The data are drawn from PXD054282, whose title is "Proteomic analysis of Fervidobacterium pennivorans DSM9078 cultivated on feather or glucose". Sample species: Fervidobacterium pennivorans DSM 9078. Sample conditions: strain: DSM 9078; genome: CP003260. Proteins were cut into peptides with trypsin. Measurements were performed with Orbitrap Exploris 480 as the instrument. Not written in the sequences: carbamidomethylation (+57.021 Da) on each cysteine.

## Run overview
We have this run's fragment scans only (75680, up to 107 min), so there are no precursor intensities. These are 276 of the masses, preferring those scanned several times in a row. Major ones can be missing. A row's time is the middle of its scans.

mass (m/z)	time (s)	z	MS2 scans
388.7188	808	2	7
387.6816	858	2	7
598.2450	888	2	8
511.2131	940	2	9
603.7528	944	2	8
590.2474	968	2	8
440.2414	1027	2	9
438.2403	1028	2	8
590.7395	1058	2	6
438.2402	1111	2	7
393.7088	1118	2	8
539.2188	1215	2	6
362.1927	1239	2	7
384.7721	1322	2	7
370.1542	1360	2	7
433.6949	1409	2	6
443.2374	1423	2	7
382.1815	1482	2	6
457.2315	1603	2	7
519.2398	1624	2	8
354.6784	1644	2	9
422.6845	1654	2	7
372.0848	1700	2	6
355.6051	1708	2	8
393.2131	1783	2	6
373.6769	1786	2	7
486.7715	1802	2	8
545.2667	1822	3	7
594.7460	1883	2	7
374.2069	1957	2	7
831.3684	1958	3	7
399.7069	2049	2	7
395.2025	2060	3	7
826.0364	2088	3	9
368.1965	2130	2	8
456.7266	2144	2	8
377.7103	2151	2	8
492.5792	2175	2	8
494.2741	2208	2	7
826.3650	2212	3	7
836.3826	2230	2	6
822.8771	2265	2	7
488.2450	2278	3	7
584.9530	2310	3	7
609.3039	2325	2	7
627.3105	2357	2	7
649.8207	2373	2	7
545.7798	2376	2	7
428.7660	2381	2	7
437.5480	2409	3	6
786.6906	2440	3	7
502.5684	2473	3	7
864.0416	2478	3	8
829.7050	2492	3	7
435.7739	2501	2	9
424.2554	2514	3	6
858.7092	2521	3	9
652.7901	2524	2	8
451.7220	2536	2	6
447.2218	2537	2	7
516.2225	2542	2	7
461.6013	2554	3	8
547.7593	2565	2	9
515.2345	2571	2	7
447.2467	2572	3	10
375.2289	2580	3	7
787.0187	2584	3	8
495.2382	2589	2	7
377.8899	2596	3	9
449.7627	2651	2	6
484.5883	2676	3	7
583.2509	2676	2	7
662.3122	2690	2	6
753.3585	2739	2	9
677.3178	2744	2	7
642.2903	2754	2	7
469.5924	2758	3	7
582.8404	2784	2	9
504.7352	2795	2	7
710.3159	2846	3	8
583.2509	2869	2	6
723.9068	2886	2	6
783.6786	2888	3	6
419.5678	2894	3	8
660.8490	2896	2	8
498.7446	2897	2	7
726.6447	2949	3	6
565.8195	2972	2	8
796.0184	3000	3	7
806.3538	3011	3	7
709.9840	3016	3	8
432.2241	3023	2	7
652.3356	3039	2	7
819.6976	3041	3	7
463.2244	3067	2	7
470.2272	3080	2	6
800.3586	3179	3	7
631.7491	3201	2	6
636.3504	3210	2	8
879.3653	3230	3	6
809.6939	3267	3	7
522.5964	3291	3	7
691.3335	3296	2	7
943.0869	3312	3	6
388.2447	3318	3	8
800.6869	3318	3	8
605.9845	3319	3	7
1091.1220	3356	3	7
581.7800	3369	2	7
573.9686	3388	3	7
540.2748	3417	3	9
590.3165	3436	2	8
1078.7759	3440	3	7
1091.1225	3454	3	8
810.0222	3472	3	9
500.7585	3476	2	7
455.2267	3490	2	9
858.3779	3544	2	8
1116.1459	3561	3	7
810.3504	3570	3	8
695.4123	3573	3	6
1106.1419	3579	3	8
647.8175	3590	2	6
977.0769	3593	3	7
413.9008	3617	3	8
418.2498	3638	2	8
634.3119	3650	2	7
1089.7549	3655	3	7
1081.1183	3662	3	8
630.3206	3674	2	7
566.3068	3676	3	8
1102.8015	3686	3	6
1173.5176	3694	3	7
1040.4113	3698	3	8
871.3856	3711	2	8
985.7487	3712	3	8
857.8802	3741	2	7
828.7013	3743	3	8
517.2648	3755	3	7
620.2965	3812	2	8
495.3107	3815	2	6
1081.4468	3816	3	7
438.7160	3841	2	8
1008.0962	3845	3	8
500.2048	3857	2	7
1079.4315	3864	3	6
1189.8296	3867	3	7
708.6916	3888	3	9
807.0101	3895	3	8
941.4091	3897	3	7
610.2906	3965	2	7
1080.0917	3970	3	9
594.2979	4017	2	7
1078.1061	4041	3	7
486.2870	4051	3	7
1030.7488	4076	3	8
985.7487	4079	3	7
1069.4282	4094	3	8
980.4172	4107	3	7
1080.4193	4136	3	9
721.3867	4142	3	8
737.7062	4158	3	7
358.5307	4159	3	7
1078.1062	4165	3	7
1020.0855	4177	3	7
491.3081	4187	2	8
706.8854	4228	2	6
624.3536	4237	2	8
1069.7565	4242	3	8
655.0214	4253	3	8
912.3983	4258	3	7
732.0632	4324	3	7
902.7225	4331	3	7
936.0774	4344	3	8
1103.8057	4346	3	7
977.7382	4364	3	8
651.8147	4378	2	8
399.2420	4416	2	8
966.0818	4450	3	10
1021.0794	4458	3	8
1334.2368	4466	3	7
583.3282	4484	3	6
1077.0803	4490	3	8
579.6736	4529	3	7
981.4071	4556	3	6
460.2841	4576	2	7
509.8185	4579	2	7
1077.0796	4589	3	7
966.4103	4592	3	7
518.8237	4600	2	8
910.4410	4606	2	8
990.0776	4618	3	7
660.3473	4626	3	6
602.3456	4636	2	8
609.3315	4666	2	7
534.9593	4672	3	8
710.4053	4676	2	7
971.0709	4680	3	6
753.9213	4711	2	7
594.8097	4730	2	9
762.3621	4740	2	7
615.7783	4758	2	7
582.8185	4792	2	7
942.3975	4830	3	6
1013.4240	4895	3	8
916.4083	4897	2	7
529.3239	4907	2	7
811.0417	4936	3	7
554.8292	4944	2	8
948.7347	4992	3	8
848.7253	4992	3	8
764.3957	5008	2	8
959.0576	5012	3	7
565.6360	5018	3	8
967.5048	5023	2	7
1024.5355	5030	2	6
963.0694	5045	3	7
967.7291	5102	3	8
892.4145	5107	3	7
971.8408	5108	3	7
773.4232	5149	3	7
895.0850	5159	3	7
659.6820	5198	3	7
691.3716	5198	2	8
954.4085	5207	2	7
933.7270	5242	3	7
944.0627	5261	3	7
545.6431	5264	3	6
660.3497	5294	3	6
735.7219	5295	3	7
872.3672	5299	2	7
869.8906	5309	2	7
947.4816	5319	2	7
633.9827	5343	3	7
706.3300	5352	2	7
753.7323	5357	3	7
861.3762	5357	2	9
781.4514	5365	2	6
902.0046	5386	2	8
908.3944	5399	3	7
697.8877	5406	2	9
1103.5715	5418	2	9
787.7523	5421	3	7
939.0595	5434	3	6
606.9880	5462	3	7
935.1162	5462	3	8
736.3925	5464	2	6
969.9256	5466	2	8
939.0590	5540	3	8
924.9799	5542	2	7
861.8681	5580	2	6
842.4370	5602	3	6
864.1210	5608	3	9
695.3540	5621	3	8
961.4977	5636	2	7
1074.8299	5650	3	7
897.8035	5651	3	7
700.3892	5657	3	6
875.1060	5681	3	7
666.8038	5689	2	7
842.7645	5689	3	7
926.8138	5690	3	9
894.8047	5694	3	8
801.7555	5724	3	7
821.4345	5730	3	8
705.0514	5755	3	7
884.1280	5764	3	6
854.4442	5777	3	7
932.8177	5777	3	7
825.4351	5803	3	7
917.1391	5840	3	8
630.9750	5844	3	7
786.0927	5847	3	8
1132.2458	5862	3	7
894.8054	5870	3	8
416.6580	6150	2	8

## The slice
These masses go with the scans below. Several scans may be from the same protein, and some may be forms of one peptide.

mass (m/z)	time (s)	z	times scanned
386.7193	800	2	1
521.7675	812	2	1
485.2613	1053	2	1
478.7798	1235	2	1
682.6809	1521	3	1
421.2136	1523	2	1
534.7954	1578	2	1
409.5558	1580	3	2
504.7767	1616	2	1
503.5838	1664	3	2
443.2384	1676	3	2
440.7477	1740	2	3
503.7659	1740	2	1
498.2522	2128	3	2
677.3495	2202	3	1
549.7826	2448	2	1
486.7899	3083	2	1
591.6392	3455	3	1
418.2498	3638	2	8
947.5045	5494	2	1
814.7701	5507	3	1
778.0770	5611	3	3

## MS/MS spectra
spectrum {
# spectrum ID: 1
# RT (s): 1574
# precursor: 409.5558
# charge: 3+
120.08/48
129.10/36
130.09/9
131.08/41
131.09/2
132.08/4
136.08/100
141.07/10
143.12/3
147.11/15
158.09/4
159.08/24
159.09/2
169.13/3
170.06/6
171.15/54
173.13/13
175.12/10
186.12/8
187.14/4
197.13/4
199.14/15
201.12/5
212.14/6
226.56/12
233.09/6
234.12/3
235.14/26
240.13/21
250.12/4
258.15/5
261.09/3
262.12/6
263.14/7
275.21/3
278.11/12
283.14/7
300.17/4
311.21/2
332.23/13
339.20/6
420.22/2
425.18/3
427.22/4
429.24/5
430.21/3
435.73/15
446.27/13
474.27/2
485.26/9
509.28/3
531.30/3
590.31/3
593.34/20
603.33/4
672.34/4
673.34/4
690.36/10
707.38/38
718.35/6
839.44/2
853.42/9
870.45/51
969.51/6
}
Possible sequences:
1) GTVVYNFNGKK | confident, 99%
Protein: Methyl-accepting chemotaxis protein (Ferpe_0367, H9UAG4)
Fragment matches:
immonium F 120.08
y1-H2O 129.10
y1-NH3 130.09
a2 131.08
immonium Y 136.08
b2-H2O 141.07
y1 147.11
b2 159.08
int. VV-CO 171.15
int. TV-CO 173.13
int. GK 186.12
int. VV 199.14
int. TV 201.12
int. NF-CO 234.12
int. VY-CO 235.14
b3-H2O 240.13
int. YN-CO 250.12
b3 258.15
int. NF 262.12
int. VY 263.14
y2 275.21
int. YN 278.11
int. NGK 300.17
y3 332.23
b4-H2O 339.20
int. YNF 425.18
y7-NH3++ 427.22
y4-NH3 429.24
y7++ 435.73
y4 446.27
y8++ 485.26
y5 593.34
y6-NH3 690.36
y6 707.38
y7-NH3 853.42
y7 870.45
y8 969.51

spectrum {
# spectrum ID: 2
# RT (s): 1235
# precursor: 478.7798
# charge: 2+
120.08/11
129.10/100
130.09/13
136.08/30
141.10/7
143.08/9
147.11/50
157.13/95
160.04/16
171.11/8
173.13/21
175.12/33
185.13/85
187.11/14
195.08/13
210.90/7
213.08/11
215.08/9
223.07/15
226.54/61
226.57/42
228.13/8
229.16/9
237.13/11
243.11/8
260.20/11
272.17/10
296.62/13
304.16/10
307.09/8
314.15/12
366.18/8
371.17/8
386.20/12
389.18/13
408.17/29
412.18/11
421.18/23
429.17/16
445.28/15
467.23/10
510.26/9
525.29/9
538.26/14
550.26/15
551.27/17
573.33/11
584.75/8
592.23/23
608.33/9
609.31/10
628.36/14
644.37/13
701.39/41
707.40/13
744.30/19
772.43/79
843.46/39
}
Possible sequences:
1) IAAGAQNIAK | confident, 98%
Protein: Methyl-accepting chemotaxis protein (Ferpe_0367, H9UAG4)
Fragment matches:
y1-H2O 129.10
y1-NH3 130.09
y1 147.11
a2 157.13
b2 185.13
int. GAQN 371.17
y4 445.28
y5 573.33
b7-NH3 609.31
y6 644.37
y7 701.39
y8 772.43
y9 843.46

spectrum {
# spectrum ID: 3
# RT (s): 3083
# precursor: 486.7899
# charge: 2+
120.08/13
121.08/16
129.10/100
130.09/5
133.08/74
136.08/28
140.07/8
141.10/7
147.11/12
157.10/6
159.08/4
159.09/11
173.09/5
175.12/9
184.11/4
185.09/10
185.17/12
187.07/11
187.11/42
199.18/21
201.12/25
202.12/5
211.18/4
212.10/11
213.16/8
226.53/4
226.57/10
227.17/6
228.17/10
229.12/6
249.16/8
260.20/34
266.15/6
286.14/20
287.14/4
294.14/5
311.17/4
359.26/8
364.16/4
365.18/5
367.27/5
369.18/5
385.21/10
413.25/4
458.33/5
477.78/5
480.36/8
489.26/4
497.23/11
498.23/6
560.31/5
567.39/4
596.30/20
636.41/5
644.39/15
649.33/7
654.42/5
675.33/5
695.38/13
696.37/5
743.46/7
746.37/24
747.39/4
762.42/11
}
Possible sequences:
1) QTVGEVVKL | confident, 99%
Protein: Methyl-accepting chemotaxis protein (Ferpe_0367, H9UAG4)
Fragment matches:
a2 202.12
b2-H2O 212.10
y2 260.20
b3-H2O 311.17
y3 359.26
b4-NH3 369.18
y4 458.33
precursor-H2O++ 477.78
b5-H2O 497.23
b6-H2O 596.30
y6 644.39
y7 743.46

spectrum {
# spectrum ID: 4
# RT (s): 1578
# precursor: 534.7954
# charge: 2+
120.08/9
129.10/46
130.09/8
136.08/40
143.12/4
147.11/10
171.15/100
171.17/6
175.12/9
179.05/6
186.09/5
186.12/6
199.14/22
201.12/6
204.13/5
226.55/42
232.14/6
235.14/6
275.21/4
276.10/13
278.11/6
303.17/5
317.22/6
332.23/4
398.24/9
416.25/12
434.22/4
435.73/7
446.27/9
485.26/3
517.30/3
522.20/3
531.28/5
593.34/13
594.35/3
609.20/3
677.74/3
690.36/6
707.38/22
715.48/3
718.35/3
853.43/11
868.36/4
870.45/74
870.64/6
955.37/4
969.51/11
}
Relative to scan 1, this peptide measures about 158.07 Da lighter. The peaks in common include scan 1's y3, y4, y5, y6, y7, y7++, y8 and y8++.
Possible sequences:
1) VVYNFNGKK | confident, 99%
Protein: Methyl-accepting chemotaxis protein (Ferpe_0367, H9UAG4)
Fragment matches:
immonium F 120.08
y1-H2O 129.10
y1-NH3 130.09
immonium Y 136.08
y1 147.11
a2 171.15
int. GK 186.12
b2 199.14
y2 275.21
int. YN 278.11
y3 332.23
y7++ 435.73
y4 446.27
y8++ 485.26
y5 593.34
y6-NH3 690.36
y6 707.38
y7-NH3 853.43
y7 870.45
y8 969.51

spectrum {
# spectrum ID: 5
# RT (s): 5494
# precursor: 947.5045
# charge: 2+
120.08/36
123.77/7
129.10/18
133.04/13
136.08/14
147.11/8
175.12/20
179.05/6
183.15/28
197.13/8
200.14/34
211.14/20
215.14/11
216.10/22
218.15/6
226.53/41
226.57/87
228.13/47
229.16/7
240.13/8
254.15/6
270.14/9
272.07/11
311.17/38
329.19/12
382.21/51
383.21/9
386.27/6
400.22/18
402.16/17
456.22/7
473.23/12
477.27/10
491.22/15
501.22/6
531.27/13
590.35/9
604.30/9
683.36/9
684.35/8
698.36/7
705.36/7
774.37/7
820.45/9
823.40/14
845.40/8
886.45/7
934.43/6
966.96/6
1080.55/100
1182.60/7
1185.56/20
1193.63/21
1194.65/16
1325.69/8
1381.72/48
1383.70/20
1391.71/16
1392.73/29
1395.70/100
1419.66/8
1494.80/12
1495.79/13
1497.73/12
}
Possible sequences:
1) NLTAIGMIPYTEITSAAK | confident, 99%
Protein: Methyl-accepting chemotaxis protein (Ferpe_0367, H9UAG4)
Fragment matches:
y1-H2O 129.10
immonium Y 136.08
y1 147.11
a2 200.14
y2 218.15
b2 228.13
b3-H2O 311.17
b3 329.19
b4-H2O 382.21
b4 400.22
y5 477.27
int. PYTE 491.22
y6 590.35
int. PYTEI 604.30
b7-H2O 683.36
b7-NH3 684.35
y8 820.45
y10 1080.55
y11 1193.63
y13 1381.72
y14 1494.80
y14 isotope 1495.79

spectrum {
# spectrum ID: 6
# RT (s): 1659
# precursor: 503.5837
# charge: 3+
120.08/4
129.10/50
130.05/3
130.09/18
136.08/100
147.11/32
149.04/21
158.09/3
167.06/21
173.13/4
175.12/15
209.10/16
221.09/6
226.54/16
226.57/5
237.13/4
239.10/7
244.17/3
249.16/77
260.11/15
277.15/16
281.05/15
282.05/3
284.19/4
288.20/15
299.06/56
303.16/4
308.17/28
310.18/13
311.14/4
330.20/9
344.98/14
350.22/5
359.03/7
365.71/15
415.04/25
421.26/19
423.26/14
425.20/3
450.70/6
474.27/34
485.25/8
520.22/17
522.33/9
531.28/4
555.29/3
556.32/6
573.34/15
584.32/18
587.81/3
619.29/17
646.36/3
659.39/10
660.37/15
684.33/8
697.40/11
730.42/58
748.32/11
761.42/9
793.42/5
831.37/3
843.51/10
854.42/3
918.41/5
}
Possible sequences:
1) RM[Oxidation]SEVETSVGEIR | confident, 99%
Protein: Methyl-accepting chemotaxis protein (Ferpe_0367, H9UAG4)
Fragment matches:
y1-NH3 158.09
y1 175.12
y2 288.20
b7++ 425.20
y4 474.27
b4 520.22
b5-CH4SO 555.29
y5 573.34
b5 619.29
y6 660.37
b6-CH4SO 684.33
b6 748.32
y7 761.42
b7-H2O 831.37
b8-H2O 918.41

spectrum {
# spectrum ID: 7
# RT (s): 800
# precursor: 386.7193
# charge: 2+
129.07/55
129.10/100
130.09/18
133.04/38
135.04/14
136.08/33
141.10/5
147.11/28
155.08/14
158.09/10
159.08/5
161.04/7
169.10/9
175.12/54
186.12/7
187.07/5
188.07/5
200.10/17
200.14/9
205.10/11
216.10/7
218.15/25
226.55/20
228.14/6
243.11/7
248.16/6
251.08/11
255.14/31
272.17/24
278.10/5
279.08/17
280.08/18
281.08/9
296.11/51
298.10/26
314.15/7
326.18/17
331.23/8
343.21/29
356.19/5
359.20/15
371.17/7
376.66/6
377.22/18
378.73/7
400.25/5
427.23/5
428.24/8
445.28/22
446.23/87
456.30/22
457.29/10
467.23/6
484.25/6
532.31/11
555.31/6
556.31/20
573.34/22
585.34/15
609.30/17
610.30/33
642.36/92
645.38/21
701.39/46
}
Compared with scan 2, this peptide measures about 184.12 Da lighter. Shared peaks include scan 2's y1, y4, y5 and y7.
Possible sequences:
1) AGAQNIAK | confident, 99%
Protein: Methyl-accepting chemotaxis protein (Ferpe_0367, H9UAG4)
Fragment matches:
b2 129.07
y1-H2O 129.10
y1-NH3 130.09
y1 147.11
b3 200.10
y2-H2O 200.14
y2 218.15
int. AQN 314.15
y3 331.23
int. QNI 356.19
int. GAQN 371.17
int. AQNI 427.23
y4 445.28
y5-NH3 556.31
y5 573.34
b7-NH3 609.30
y7 701.39

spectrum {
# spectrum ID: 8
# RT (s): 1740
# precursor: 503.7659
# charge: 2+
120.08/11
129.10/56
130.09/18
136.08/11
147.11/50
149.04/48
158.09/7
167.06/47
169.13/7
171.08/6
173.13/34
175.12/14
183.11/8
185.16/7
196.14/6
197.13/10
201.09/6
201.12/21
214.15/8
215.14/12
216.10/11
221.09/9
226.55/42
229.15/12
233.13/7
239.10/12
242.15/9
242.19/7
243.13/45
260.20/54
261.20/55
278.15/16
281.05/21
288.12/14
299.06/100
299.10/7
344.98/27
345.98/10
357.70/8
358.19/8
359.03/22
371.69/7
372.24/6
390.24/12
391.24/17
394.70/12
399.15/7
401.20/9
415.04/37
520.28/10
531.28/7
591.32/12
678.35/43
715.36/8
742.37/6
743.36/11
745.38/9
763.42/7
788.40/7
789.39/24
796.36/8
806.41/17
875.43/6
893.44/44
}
Possible sequences:
1) LSQSAELMK | confident, 99%
Protein: Methyl-accepting chemotaxis protein (Ferpe_0367, H9UAG4)
Fragment matches:
y1-H2O 129.10
y1-NH3 130.09
y1 147.11
a2 173.13
b2-H2O 183.11
b2 201.12
y2 278.15
int. SAE 288.12
y3 391.24
y7-H2O++ 394.70
int. SAEL 401.20
y4 520.28
y5 591.32
y6 678.35
y7-H2O 788.40
y7-NH3 789.39
y7 806.41
y8-H2O 875.43
y8 893.44

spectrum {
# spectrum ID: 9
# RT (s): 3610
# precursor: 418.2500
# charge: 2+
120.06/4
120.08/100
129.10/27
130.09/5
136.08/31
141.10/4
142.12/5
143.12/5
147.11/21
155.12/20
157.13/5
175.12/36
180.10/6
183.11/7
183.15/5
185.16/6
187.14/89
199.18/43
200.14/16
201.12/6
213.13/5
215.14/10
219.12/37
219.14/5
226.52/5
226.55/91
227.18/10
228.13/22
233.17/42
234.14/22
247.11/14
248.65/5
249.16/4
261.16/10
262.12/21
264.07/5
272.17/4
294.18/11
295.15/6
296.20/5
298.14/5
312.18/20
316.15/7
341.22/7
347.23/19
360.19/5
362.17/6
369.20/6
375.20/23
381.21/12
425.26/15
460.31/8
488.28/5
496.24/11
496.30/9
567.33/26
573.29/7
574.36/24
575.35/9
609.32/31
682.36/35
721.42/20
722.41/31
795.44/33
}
Possible sequences:
1) ILIDSFK | probable, 95%
Protein: Methyl-accepting chemotaxis protein (Ferpe_0367, H9UAG4)
Fragment matches:
immonium F 120.08
y1-H2O 129.10
y1-NH3 130.09
y1 147.11
a2 199.18
b2 227.18
y2 294.18
int. IDS-H2O 298.14
int. IDS 316.15
y3 381.21
y4 496.24
y5 609.32
y6 722.41
Probably co-isolated: TIM[Oxidation]VLDAAIHR (3+, m/z 419.23): y1 175.12, b2 215.14, y2 312.18, b3 362.17, y3 425.26, y5 567.33, y6 682.36, y7 795.44

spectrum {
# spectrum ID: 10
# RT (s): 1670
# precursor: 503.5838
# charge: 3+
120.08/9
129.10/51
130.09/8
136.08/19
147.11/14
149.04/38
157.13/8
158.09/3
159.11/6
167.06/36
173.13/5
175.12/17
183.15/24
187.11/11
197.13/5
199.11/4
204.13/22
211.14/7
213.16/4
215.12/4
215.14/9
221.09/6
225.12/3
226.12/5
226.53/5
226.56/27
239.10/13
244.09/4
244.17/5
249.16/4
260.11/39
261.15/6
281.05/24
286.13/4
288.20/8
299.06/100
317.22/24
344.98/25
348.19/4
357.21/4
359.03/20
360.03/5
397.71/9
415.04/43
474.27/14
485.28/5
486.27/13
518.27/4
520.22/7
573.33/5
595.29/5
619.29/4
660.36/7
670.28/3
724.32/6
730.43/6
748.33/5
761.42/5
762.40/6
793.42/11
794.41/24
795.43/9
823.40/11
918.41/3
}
Same precursor as scan 6 and at about the same time. The peaks in common include scan 6's b5, b6, y1, y2, y4, y5, y6 and y7.
Possible sequences:
1) RM[Oxidation]SEVETSVGEIR | probable, 90%
Protein: Methyl-accepting chemotaxis protein (Ferpe_0367, H9UAG4)
Fragment matches:
y1-NH3 158.09
y1 175.12
y2 288.20
y4 474.27
y9-H2O++ 486.27
b4 520.22
y5 573.33
b5 619.29
y6 660.36
b6 748.33
y7 761.42
b8-H2O 918.41

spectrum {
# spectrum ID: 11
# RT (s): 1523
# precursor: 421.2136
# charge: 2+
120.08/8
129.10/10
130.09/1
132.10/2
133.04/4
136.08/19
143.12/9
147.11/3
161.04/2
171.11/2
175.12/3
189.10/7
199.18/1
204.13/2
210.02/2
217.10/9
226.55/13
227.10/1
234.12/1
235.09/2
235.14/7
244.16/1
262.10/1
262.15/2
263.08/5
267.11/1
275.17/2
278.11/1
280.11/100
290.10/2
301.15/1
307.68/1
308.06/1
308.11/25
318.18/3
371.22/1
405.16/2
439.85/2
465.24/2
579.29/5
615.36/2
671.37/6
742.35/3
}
Possible sequences:
1) VYNFNGK | probable, 95%
Protein: Methyl-accepting chemotaxis protein (Ferpe_0367, H9UAG4)
Fragment matches:
immonium F 120.08
y1-H2O 129.10
y1-NH3 130.09
immonium Y 136.08
y1 147.11
y2 204.13
a2 235.14
y3-NH3 301.15
y3 318.18
y4 465.24
y5 579.29
y6 742.35

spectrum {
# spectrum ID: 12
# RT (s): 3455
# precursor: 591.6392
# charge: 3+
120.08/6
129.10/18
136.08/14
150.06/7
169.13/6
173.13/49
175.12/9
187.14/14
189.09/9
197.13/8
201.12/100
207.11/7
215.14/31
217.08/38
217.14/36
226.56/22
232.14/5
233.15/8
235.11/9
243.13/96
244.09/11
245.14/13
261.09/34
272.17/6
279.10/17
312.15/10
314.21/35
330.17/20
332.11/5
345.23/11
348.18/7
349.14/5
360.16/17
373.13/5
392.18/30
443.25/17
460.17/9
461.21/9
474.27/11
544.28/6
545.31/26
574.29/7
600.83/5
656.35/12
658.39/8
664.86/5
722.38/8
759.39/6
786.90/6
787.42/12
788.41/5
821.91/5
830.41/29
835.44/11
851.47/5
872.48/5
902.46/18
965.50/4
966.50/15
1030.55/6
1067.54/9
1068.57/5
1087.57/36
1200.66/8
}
Possible sequences:
1) ISEDQIGKDEIAELGR | possible, 50%
2) ISEDQLGKDEIAELGR | possible, 50%
The I/L forms fit the peaks equally well.
Protein: Methyl-accepting chemotaxis protein (Ferpe_0367, H9UAG4)
Fragment matches (best match):
a2 173.13
y1 175.12
b2 201.12
y2 232.14
b3-H2O 312.15
b3 330.17
int. SED 332.11
y3 345.23
int. EDQ 373.13
int. SEDQ 460.17
y4 474.27
y10++ 544.28
y5 545.31
y11++ 600.83
y12-NH3++ 656.35
y6 658.39
y12++ 664.86
y13++ 722.38
y14++ 786.90
y7 787.42
y15-NH3++ 821.91
y15++ 830.41
y8 902.46
y9 1030.55
y10 1087.57
y11 1200.66

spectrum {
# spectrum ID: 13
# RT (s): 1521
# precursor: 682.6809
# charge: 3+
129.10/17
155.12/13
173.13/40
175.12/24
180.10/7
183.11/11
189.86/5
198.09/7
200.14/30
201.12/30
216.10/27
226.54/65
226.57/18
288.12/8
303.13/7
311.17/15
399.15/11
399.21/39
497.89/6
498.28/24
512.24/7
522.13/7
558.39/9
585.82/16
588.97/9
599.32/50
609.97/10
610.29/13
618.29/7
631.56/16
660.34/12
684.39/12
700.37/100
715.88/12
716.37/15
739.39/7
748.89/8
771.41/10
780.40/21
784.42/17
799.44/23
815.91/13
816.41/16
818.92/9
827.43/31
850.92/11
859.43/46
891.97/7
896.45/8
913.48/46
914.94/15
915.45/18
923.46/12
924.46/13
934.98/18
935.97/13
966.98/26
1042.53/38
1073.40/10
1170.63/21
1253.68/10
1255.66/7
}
Possible sequences:
1) LSQSAELM[Oxidation]KENVTTVSHR | confident, 99%
Protein: Methyl-accepting chemotaxis protein (Ferpe_0367, H9UAG4)
Fragment matches:
a2 173.13
y1 175.12
b2-H2O 183.11
int. SQ-H2O 198.09
b2 201.12
int. SQ 216.10
int. SAE 288.12
int. SQS 303.13
b3-H2O 311.17
y3 399.21
y4 498.28
y10++ 585.82
y5 599.32
y6 700.37
y12++ 715.88
y13++ 780.40
y7 799.44
y14++ 815.91
y14++ isotope 816.41
y15-CH4SO++ 827.43
y15-NH3++ 850.92
y15++ 859.43
y8-NH3 896.45
y8 913.48
y16-NH3++ 914.94
y16++ 923.46
y17-CH4SO++ 934.98
y17++ 966.98
y9 1042.53
y10 1170.63

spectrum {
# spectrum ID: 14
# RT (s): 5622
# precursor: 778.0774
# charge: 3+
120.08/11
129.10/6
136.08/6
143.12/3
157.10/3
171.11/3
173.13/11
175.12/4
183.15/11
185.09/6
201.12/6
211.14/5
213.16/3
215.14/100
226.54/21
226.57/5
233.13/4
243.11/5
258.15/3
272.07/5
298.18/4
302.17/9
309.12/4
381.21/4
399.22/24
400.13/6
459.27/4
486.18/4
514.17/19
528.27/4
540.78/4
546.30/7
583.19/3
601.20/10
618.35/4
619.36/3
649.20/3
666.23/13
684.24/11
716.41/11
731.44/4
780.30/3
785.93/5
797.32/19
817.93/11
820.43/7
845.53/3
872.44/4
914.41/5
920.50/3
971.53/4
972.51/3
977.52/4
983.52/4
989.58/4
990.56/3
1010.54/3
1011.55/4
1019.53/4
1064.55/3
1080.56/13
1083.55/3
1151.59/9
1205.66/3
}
Possible sequences:
1) IGSYNLTAIGM[Oxidation]IPYTEITSAAK at M+2 | possible, 50%
2) other | possible, 50%
Protein: Methyl-accepting chemotaxis protein (Ferpe_0367, H9UAG4), if the peptide is right
Fragment matches:
y1-H2O 129.10
immonium Y 136.08
a2 143.12
b2 171.11
y2-NH3 201.12
b3 258.15
y10++ 540.78
b8 820.43
b10-H2O 972.51
y9 983.52
y10 1080.56

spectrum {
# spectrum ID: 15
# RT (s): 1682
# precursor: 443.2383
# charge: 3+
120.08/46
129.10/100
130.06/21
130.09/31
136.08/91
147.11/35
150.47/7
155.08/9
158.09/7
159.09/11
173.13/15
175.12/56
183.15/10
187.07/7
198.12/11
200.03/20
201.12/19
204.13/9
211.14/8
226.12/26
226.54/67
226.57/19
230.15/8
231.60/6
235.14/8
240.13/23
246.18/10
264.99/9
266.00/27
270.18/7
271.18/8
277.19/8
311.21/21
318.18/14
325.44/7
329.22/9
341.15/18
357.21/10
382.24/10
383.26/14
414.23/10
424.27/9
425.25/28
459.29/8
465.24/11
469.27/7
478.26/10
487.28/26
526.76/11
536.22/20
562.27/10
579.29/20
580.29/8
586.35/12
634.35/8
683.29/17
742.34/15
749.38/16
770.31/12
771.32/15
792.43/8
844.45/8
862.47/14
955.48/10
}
Compared with scan 11, this peptide measures about 486.28 Da heavier. The peaks in common include that scan's y1, y2, y3, y4, y5 and y6.
Possible sequences:
1) TKGTVVYNFNGK | confident, 99%
Protein: Methyl-accepting chemotaxis protein (Ferpe_0367, H9UAG4)
Fragment matches:
immonium F 120.08
y1-H2O 129.10
y1-NH3 130.09
immonium Y 136.08
y1 147.11
y2 204.13
b2 230.15
b5-H2O++ 235.14
y3 318.18
a5 459.29
y4 465.24
b5-H2O 469.27
b5 487.28
y5-NH3 562.27
y5 579.29
b6 586.35
y6 742.34

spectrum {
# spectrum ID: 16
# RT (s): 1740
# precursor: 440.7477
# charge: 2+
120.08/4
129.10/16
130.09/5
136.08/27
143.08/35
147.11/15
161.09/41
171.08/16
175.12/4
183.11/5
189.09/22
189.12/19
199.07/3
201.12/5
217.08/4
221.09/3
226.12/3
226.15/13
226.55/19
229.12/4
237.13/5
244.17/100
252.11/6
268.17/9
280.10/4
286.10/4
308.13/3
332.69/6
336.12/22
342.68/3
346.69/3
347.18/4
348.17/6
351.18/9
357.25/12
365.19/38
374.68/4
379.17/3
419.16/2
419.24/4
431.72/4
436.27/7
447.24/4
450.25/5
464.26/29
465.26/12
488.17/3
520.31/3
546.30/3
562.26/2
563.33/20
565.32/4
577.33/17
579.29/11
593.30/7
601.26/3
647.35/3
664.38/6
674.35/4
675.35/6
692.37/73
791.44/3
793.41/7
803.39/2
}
Possible sequences:
1) INHVVEVA | probable, 95%
Protein: Methyl-accepting chemotaxis protein (Ferpe_0367, H9UAG4)
Fragment matches:
y2 189.12
b6++ 346.69
b3-H2O 347.18
b3-NH3 348.17
int. NHV 351.18
b3 365.19
a4 436.27
b4-NH3 447.24
int. NHVV 450.25
b4 464.26
b5-NH3 546.30
b5 563.33
a6 664.38
b6-H2O 674.35
b6-NH3 675.35
b6 692.37
b7 791.44

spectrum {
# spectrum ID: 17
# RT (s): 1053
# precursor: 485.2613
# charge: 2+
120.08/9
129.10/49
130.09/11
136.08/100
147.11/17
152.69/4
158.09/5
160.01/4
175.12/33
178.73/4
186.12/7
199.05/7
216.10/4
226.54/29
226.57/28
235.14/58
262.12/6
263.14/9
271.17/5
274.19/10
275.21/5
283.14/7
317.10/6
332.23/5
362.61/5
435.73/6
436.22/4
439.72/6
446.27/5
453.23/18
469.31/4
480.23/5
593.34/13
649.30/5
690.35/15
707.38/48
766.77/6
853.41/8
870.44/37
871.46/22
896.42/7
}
Compared with scan 4, the neutral mass is about 99.07 Da lighter. The peaks in common include scan 4's y1, y2, y3, y4, y5, y6, y7 and y7++.
Possible sequences:
1) VYNFNGKK | confident, 99%
Protein: Methyl-accepting chemotaxis protein (Ferpe_0367, H9UAG4)
Fragment matches:
immonium F 120.08
y1-H2O 129.10
y1-NH3 130.09
immonium Y 136.08
y1 147.11
int. GK 186.12
a2 235.14
int. NF 262.12
b2 263.14
y2 275.21
y3 332.23
y7++ 435.73
y4 446.27
y5 593.34
y6-NH3 690.35
y6 707.38
y7-NH3 853.41
y7 870.44

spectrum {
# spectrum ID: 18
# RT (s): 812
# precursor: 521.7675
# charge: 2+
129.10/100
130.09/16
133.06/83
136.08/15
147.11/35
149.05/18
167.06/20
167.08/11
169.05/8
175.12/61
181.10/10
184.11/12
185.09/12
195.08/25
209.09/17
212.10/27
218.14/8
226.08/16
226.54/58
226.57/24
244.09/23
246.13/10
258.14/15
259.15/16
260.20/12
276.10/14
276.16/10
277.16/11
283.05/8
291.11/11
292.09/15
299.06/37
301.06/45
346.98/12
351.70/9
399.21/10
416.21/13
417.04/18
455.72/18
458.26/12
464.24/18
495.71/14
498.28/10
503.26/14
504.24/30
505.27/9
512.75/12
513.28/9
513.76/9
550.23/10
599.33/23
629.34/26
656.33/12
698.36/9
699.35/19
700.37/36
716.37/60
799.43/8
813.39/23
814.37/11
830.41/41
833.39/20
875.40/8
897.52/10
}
Against scan 13, the neutral mass is about 1003.50 Da lighter. The peaks in common include scan 13's y1, y3, y4, y5, y6 and y7.
Possible sequences:
1) ENVTTVSHR | probable, 90%
Protein: Methyl-accepting chemotaxis protein (Ferpe_0367, H9UAG4)
Fragment matches:
y1 175.12
b2-H2O 226.08
b2 244.09
y3 399.21
y4 498.28
y5 599.33
y6 700.37
y7 799.43

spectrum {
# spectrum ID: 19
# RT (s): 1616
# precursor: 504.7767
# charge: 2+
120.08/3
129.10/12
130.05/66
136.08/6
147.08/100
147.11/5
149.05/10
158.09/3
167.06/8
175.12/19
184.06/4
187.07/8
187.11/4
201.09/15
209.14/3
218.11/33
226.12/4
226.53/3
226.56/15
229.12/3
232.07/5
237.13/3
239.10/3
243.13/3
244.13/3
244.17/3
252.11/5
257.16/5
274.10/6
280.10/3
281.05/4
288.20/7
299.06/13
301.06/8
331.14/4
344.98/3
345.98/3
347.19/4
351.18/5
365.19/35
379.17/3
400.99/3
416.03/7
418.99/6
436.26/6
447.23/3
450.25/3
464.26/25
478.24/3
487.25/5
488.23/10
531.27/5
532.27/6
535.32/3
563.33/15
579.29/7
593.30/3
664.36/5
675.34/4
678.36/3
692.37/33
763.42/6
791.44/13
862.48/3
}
Against scan 16, the neutral mass is about 128.06 Da heavier. Shared peaks include scan 16's b3, b4, b5, b6 and b7.
Possible sequences:
1) INHVVEVAQ | confident, 99%
Protein: Methyl-accepting chemotaxis protein (Ferpe_0367, H9UAG4)
Fragment matches:
y1-NH3 130.05
y1 147.08
y2-NH3 201.09
int. HV-CO 209.14
y2 218.11
int. VE 229.12
int. HV 237.13
int. NH 252.11
b3-H2O 347.19
int. NHV 351.18
b3 365.19
a4 436.26
b4-NH3 447.23
int. NHVV 450.25
b4 464.26
b5 563.33
b6-NH3 675.34
b6 692.37
b7 791.44
b8 862.48

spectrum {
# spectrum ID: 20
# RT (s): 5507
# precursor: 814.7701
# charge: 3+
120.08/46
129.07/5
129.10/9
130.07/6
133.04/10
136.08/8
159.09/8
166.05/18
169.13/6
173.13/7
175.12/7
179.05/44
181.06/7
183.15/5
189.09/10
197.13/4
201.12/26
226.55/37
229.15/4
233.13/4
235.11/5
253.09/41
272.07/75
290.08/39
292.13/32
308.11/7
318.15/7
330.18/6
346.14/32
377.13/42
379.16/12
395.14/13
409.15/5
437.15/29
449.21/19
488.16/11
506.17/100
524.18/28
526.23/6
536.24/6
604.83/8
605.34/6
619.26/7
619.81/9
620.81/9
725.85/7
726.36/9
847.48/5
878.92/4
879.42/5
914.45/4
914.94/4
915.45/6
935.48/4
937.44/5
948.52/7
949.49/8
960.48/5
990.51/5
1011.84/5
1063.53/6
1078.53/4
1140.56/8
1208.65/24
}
Possible sequences:
1) IGSYNLTAIGMIPYTEITSAAKK | possible, 60%
2) other | possible, 40%
Protein: Methyl-accepting chemotaxis protein (Ferpe_0367, H9UAG4), if the peptide is right
Fragment matches:
y1-H2O 129.10
immonium Y 136.08
y11++ 604.83
y8 847.48
y9 948.52
b10 990.51
y11 1208.65

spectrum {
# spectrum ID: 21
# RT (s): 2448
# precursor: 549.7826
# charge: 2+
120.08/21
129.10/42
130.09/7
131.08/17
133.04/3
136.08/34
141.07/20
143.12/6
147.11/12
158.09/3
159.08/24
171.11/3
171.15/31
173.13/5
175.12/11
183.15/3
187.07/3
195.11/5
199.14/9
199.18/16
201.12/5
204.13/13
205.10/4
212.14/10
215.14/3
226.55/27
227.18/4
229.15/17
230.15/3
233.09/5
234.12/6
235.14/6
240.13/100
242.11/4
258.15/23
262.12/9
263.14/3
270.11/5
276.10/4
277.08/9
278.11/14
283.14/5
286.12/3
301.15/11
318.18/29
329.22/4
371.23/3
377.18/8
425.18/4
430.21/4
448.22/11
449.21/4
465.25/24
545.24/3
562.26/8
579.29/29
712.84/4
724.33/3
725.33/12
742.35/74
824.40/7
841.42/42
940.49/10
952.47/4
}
Relative to scan 1, this peptide measures about 128.09 Da lighter. Shared peaks include scan 1's b2, b3 and y1. Shifted by that mass: scan 1's y3 to 204.13 (y2 here), y4 to 318.18 (y3 here), y5 to 465.25 (y4 here), y6 to 579.29 (y5 here), y7 to 742.35 (y6 here).
Possible sequences:
1) GTVVYNFNGK | confident, 99%
Protein: Methyl-accepting chemotaxis protein (Ferpe_0367, H9UAG4)
Fragment matches:
immonium F 120.08
y1-H2O 129.10
y1-NH3 130.09
a2 131.08
immonium Y 136.08
b2-H2O 141.07
y1 147.11
b2 159.08
int. VV-CO 171.15
int. TV-CO 173.13
int. VV 199.14
int. TV 201.12
y2 204.13
a3 230.15
int. NF-CO 234.12
int. VY-CO 235.14
b3-H2O 240.13
b3 258.15
int. NF 262.12
int. VY 263.14
int. YN 278.11
y3-NH3 301.15
y3 318.18
int. VYN 377.18
int. YNF 425.18
y4-NH3 448.22
y4 465.25
y5-NH3 562.26
y5 579.29
y6-NH3 725.33
y6 742.35
y7-NH3 824.40
y7 841.42
y8 940.49

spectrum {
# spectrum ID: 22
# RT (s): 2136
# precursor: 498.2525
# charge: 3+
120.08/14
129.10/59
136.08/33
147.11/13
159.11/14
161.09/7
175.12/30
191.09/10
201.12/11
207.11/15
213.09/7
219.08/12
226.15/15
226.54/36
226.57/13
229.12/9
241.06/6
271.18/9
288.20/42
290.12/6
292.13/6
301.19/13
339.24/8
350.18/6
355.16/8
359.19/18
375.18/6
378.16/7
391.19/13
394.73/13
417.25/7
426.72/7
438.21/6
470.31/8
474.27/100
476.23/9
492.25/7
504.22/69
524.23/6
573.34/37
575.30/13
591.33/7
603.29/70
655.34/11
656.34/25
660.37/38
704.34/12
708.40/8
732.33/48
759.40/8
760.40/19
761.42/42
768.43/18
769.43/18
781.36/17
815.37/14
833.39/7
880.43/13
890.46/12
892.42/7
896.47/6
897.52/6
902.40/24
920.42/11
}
Compared with scan 6, the neutral mass is about 15.99 Da lighter. Recurring here: that scan's y1, y2, y4, y5, y6 and y7. Shifted by that mass: scan 6's b4 to 504.22, b5 to 603.29, b6 to 732.33.
Possible sequences:
1) RMSEVETSVGEIR | confident, 99%
Protein: Methyl-accepting chemotaxis protein (Ferpe_0367, H9UAG4)
Fragment matches:
y1 175.12
int. MS-CO 191.09
int. EV-CO 201.12
int. MS 219.08
int. EV 229.12
y2-NH3 271.18
y2 288.20
b3 375.18
y3 417.25
y4 474.27
a4 476.23
precursor-H2O+++ 492.25
b4 504.22
y5 573.34
a5 575.30
b5 603.29
y6 660.37
a6 704.34
b6 732.33
y7 761.42
b7-H2O 815.37
b7 833.39
y8 890.46
a8 892.42
b8-H2O 902.40
b8 920.42

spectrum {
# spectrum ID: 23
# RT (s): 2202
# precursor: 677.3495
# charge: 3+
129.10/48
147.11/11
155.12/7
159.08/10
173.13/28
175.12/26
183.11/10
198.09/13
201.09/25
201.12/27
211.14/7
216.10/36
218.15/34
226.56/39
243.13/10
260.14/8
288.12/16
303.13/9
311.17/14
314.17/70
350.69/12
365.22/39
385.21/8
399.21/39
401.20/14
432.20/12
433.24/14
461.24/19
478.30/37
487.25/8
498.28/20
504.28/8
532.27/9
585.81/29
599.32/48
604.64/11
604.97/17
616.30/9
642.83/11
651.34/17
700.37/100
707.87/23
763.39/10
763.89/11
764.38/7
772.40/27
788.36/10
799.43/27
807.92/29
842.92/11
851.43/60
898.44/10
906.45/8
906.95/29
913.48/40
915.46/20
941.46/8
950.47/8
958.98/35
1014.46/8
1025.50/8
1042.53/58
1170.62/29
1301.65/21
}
Relative to scan 13, this peptide measures about 15.99 Da lighter. Recurring here: scan 13's y4, y5, y6, y7, y8, y9, y10 and y10++. Moved by the same mass, divided by the ion's charge: that scan's y12++ to 707.87, y13++ to 772.40, y14++ to 807.92, y15++ to 851.43, y16++ to 915.46.
Possible sequences:
1) LSQSAELMKENVTTVSHR | confident, 99%
Protein: Methyl-accepting chemotaxis protein (Ferpe_0367, H9UAG4)
Fragment matches:
int. SA 159.08
a2 173.13
y1 175.12
b2-H2O 183.11
int. SQ-H2O 198.09
int. AE 201.09
b2 201.12
int. SQ 216.10
int. EL 243.13
int. MK 260.14
int. SAE 288.12
int. SQS 303.13
b3-H2O 311.17
int. AEL 314.17
y6++ 350.69
y3 399.21
int. SAEL 401.20
b5 487.25
y4 498.28
y10++ 585.81
y5 599.32
b6 616.30
y11-NH3++ 642.83
y11++ 651.34
y6 700.37
y12++ 707.87
y13-H2O++ 763.39
y13-NH3++ 763.89
y13++ 772.40
y7 799.43
y14++ 807.92
y15-NH3++ 842.92
y15++ 851.43
y16-H2O++ 906.45
y16-NH3++ 906.95
y8 913.48
y16++ 915.46
y17-NH3++ 950.47
y17++ 958.98
y9-NH3 1025.50
y9 1042.53
y10 1170.62
y11 1301.65

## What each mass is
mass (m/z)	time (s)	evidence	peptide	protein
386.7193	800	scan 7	AGAQNIAK	Methyl-accepting chemotaxis protein (H9UAG4)
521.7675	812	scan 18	ENVTTVSHR	Methyl-accepting chemotaxis protein (H9UAG4)
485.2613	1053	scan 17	VYNFNGKK	Methyl-accepting chemotaxis protein (H9UAG4)
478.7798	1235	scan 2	IAAGAQNIAK	Methyl-accepting chemotaxis protein (H9UAG4)
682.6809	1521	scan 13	LSQSAELM[Oxidation]KENVTTVSHR	Methyl-accepting chemotaxis protein (H9UAG4)
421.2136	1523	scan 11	VYNFNGK	Methyl-accepting chemotaxis protein (H9UAG4)
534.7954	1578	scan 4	VVYNFNGKK	Methyl-accepting chemotaxis protein (H9UAG4)
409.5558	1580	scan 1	GTVVYNFNGKK	Methyl-accepting chemotaxis protein (H9UAG4)
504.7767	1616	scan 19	INHVVEVAQ	Methyl-accepting chemotaxis protein (H9UAG4)
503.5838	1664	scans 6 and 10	RM[Oxidation]SEVETSVGEIR	Methyl-accepting chemotaxis protein (H9UAG4)
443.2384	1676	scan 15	TKGTVVYNFNGK	Methyl-accepting chemotaxis protein (H9UAG4)
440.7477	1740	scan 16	INHVVEVA	Methyl-accepting chemotaxis protein (H9UAG4)
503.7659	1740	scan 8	LSQSAELMK	Methyl-accepting chemotaxis protein (H9UAG4)
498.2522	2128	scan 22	RMSEVETSVGEIR	Methyl-accepting chemotaxis protein (H9UAG4)
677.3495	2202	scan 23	LSQSAELMKENVTTVSHR	Methyl-accepting chemotaxis protein (H9UAG4)
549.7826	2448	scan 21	GTVVYNFNGK	Methyl-accepting chemotaxis protein (H9UAG4)
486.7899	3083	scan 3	QTVGEVVKL	Methyl-accepting chemotaxis protein (H9UAG4)
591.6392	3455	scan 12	ISEDQIGKDEIAELGR (I or L uncertain)	Methyl-accepting chemotaxis protein (H9UAG4)
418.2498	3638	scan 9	ILIDSFK	Methyl-accepting chemotaxis protein (H9UAG4)
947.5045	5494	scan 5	NLTAIGMIPYTEITSAAK	Methyl-accepting chemotaxis protein (H9UAG4)
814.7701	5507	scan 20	IGSYNLTAIGMIPYTEITSAAKK (uncertain)	Methyl-accepting chemotaxis protein (H9UAG4), if the peptide is right
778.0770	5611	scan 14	IGSYNLTAIGM[Oxidation]IPYTEITSAAK at M+2 (uncertain)	Methyl-accepting chemotaxis protein (H9UAG4), if the peptide is right

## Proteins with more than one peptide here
- Scans 1, 2, 3, 4, 5, 6, 7, 8, 9, 10, 11, 12, 13, 15, 16, 17, 18, 19, 21, 22 and 23: 18 peptides of Methyl-accepting chemotaxis protein (Ferpe_0367, H9UAG4). These scans cover residues 237-249, 260-277, 309-317, 328-343, 347-362, 415-424 and 429-458 of its 662 residues. Scans 14 and 20 may belong here too.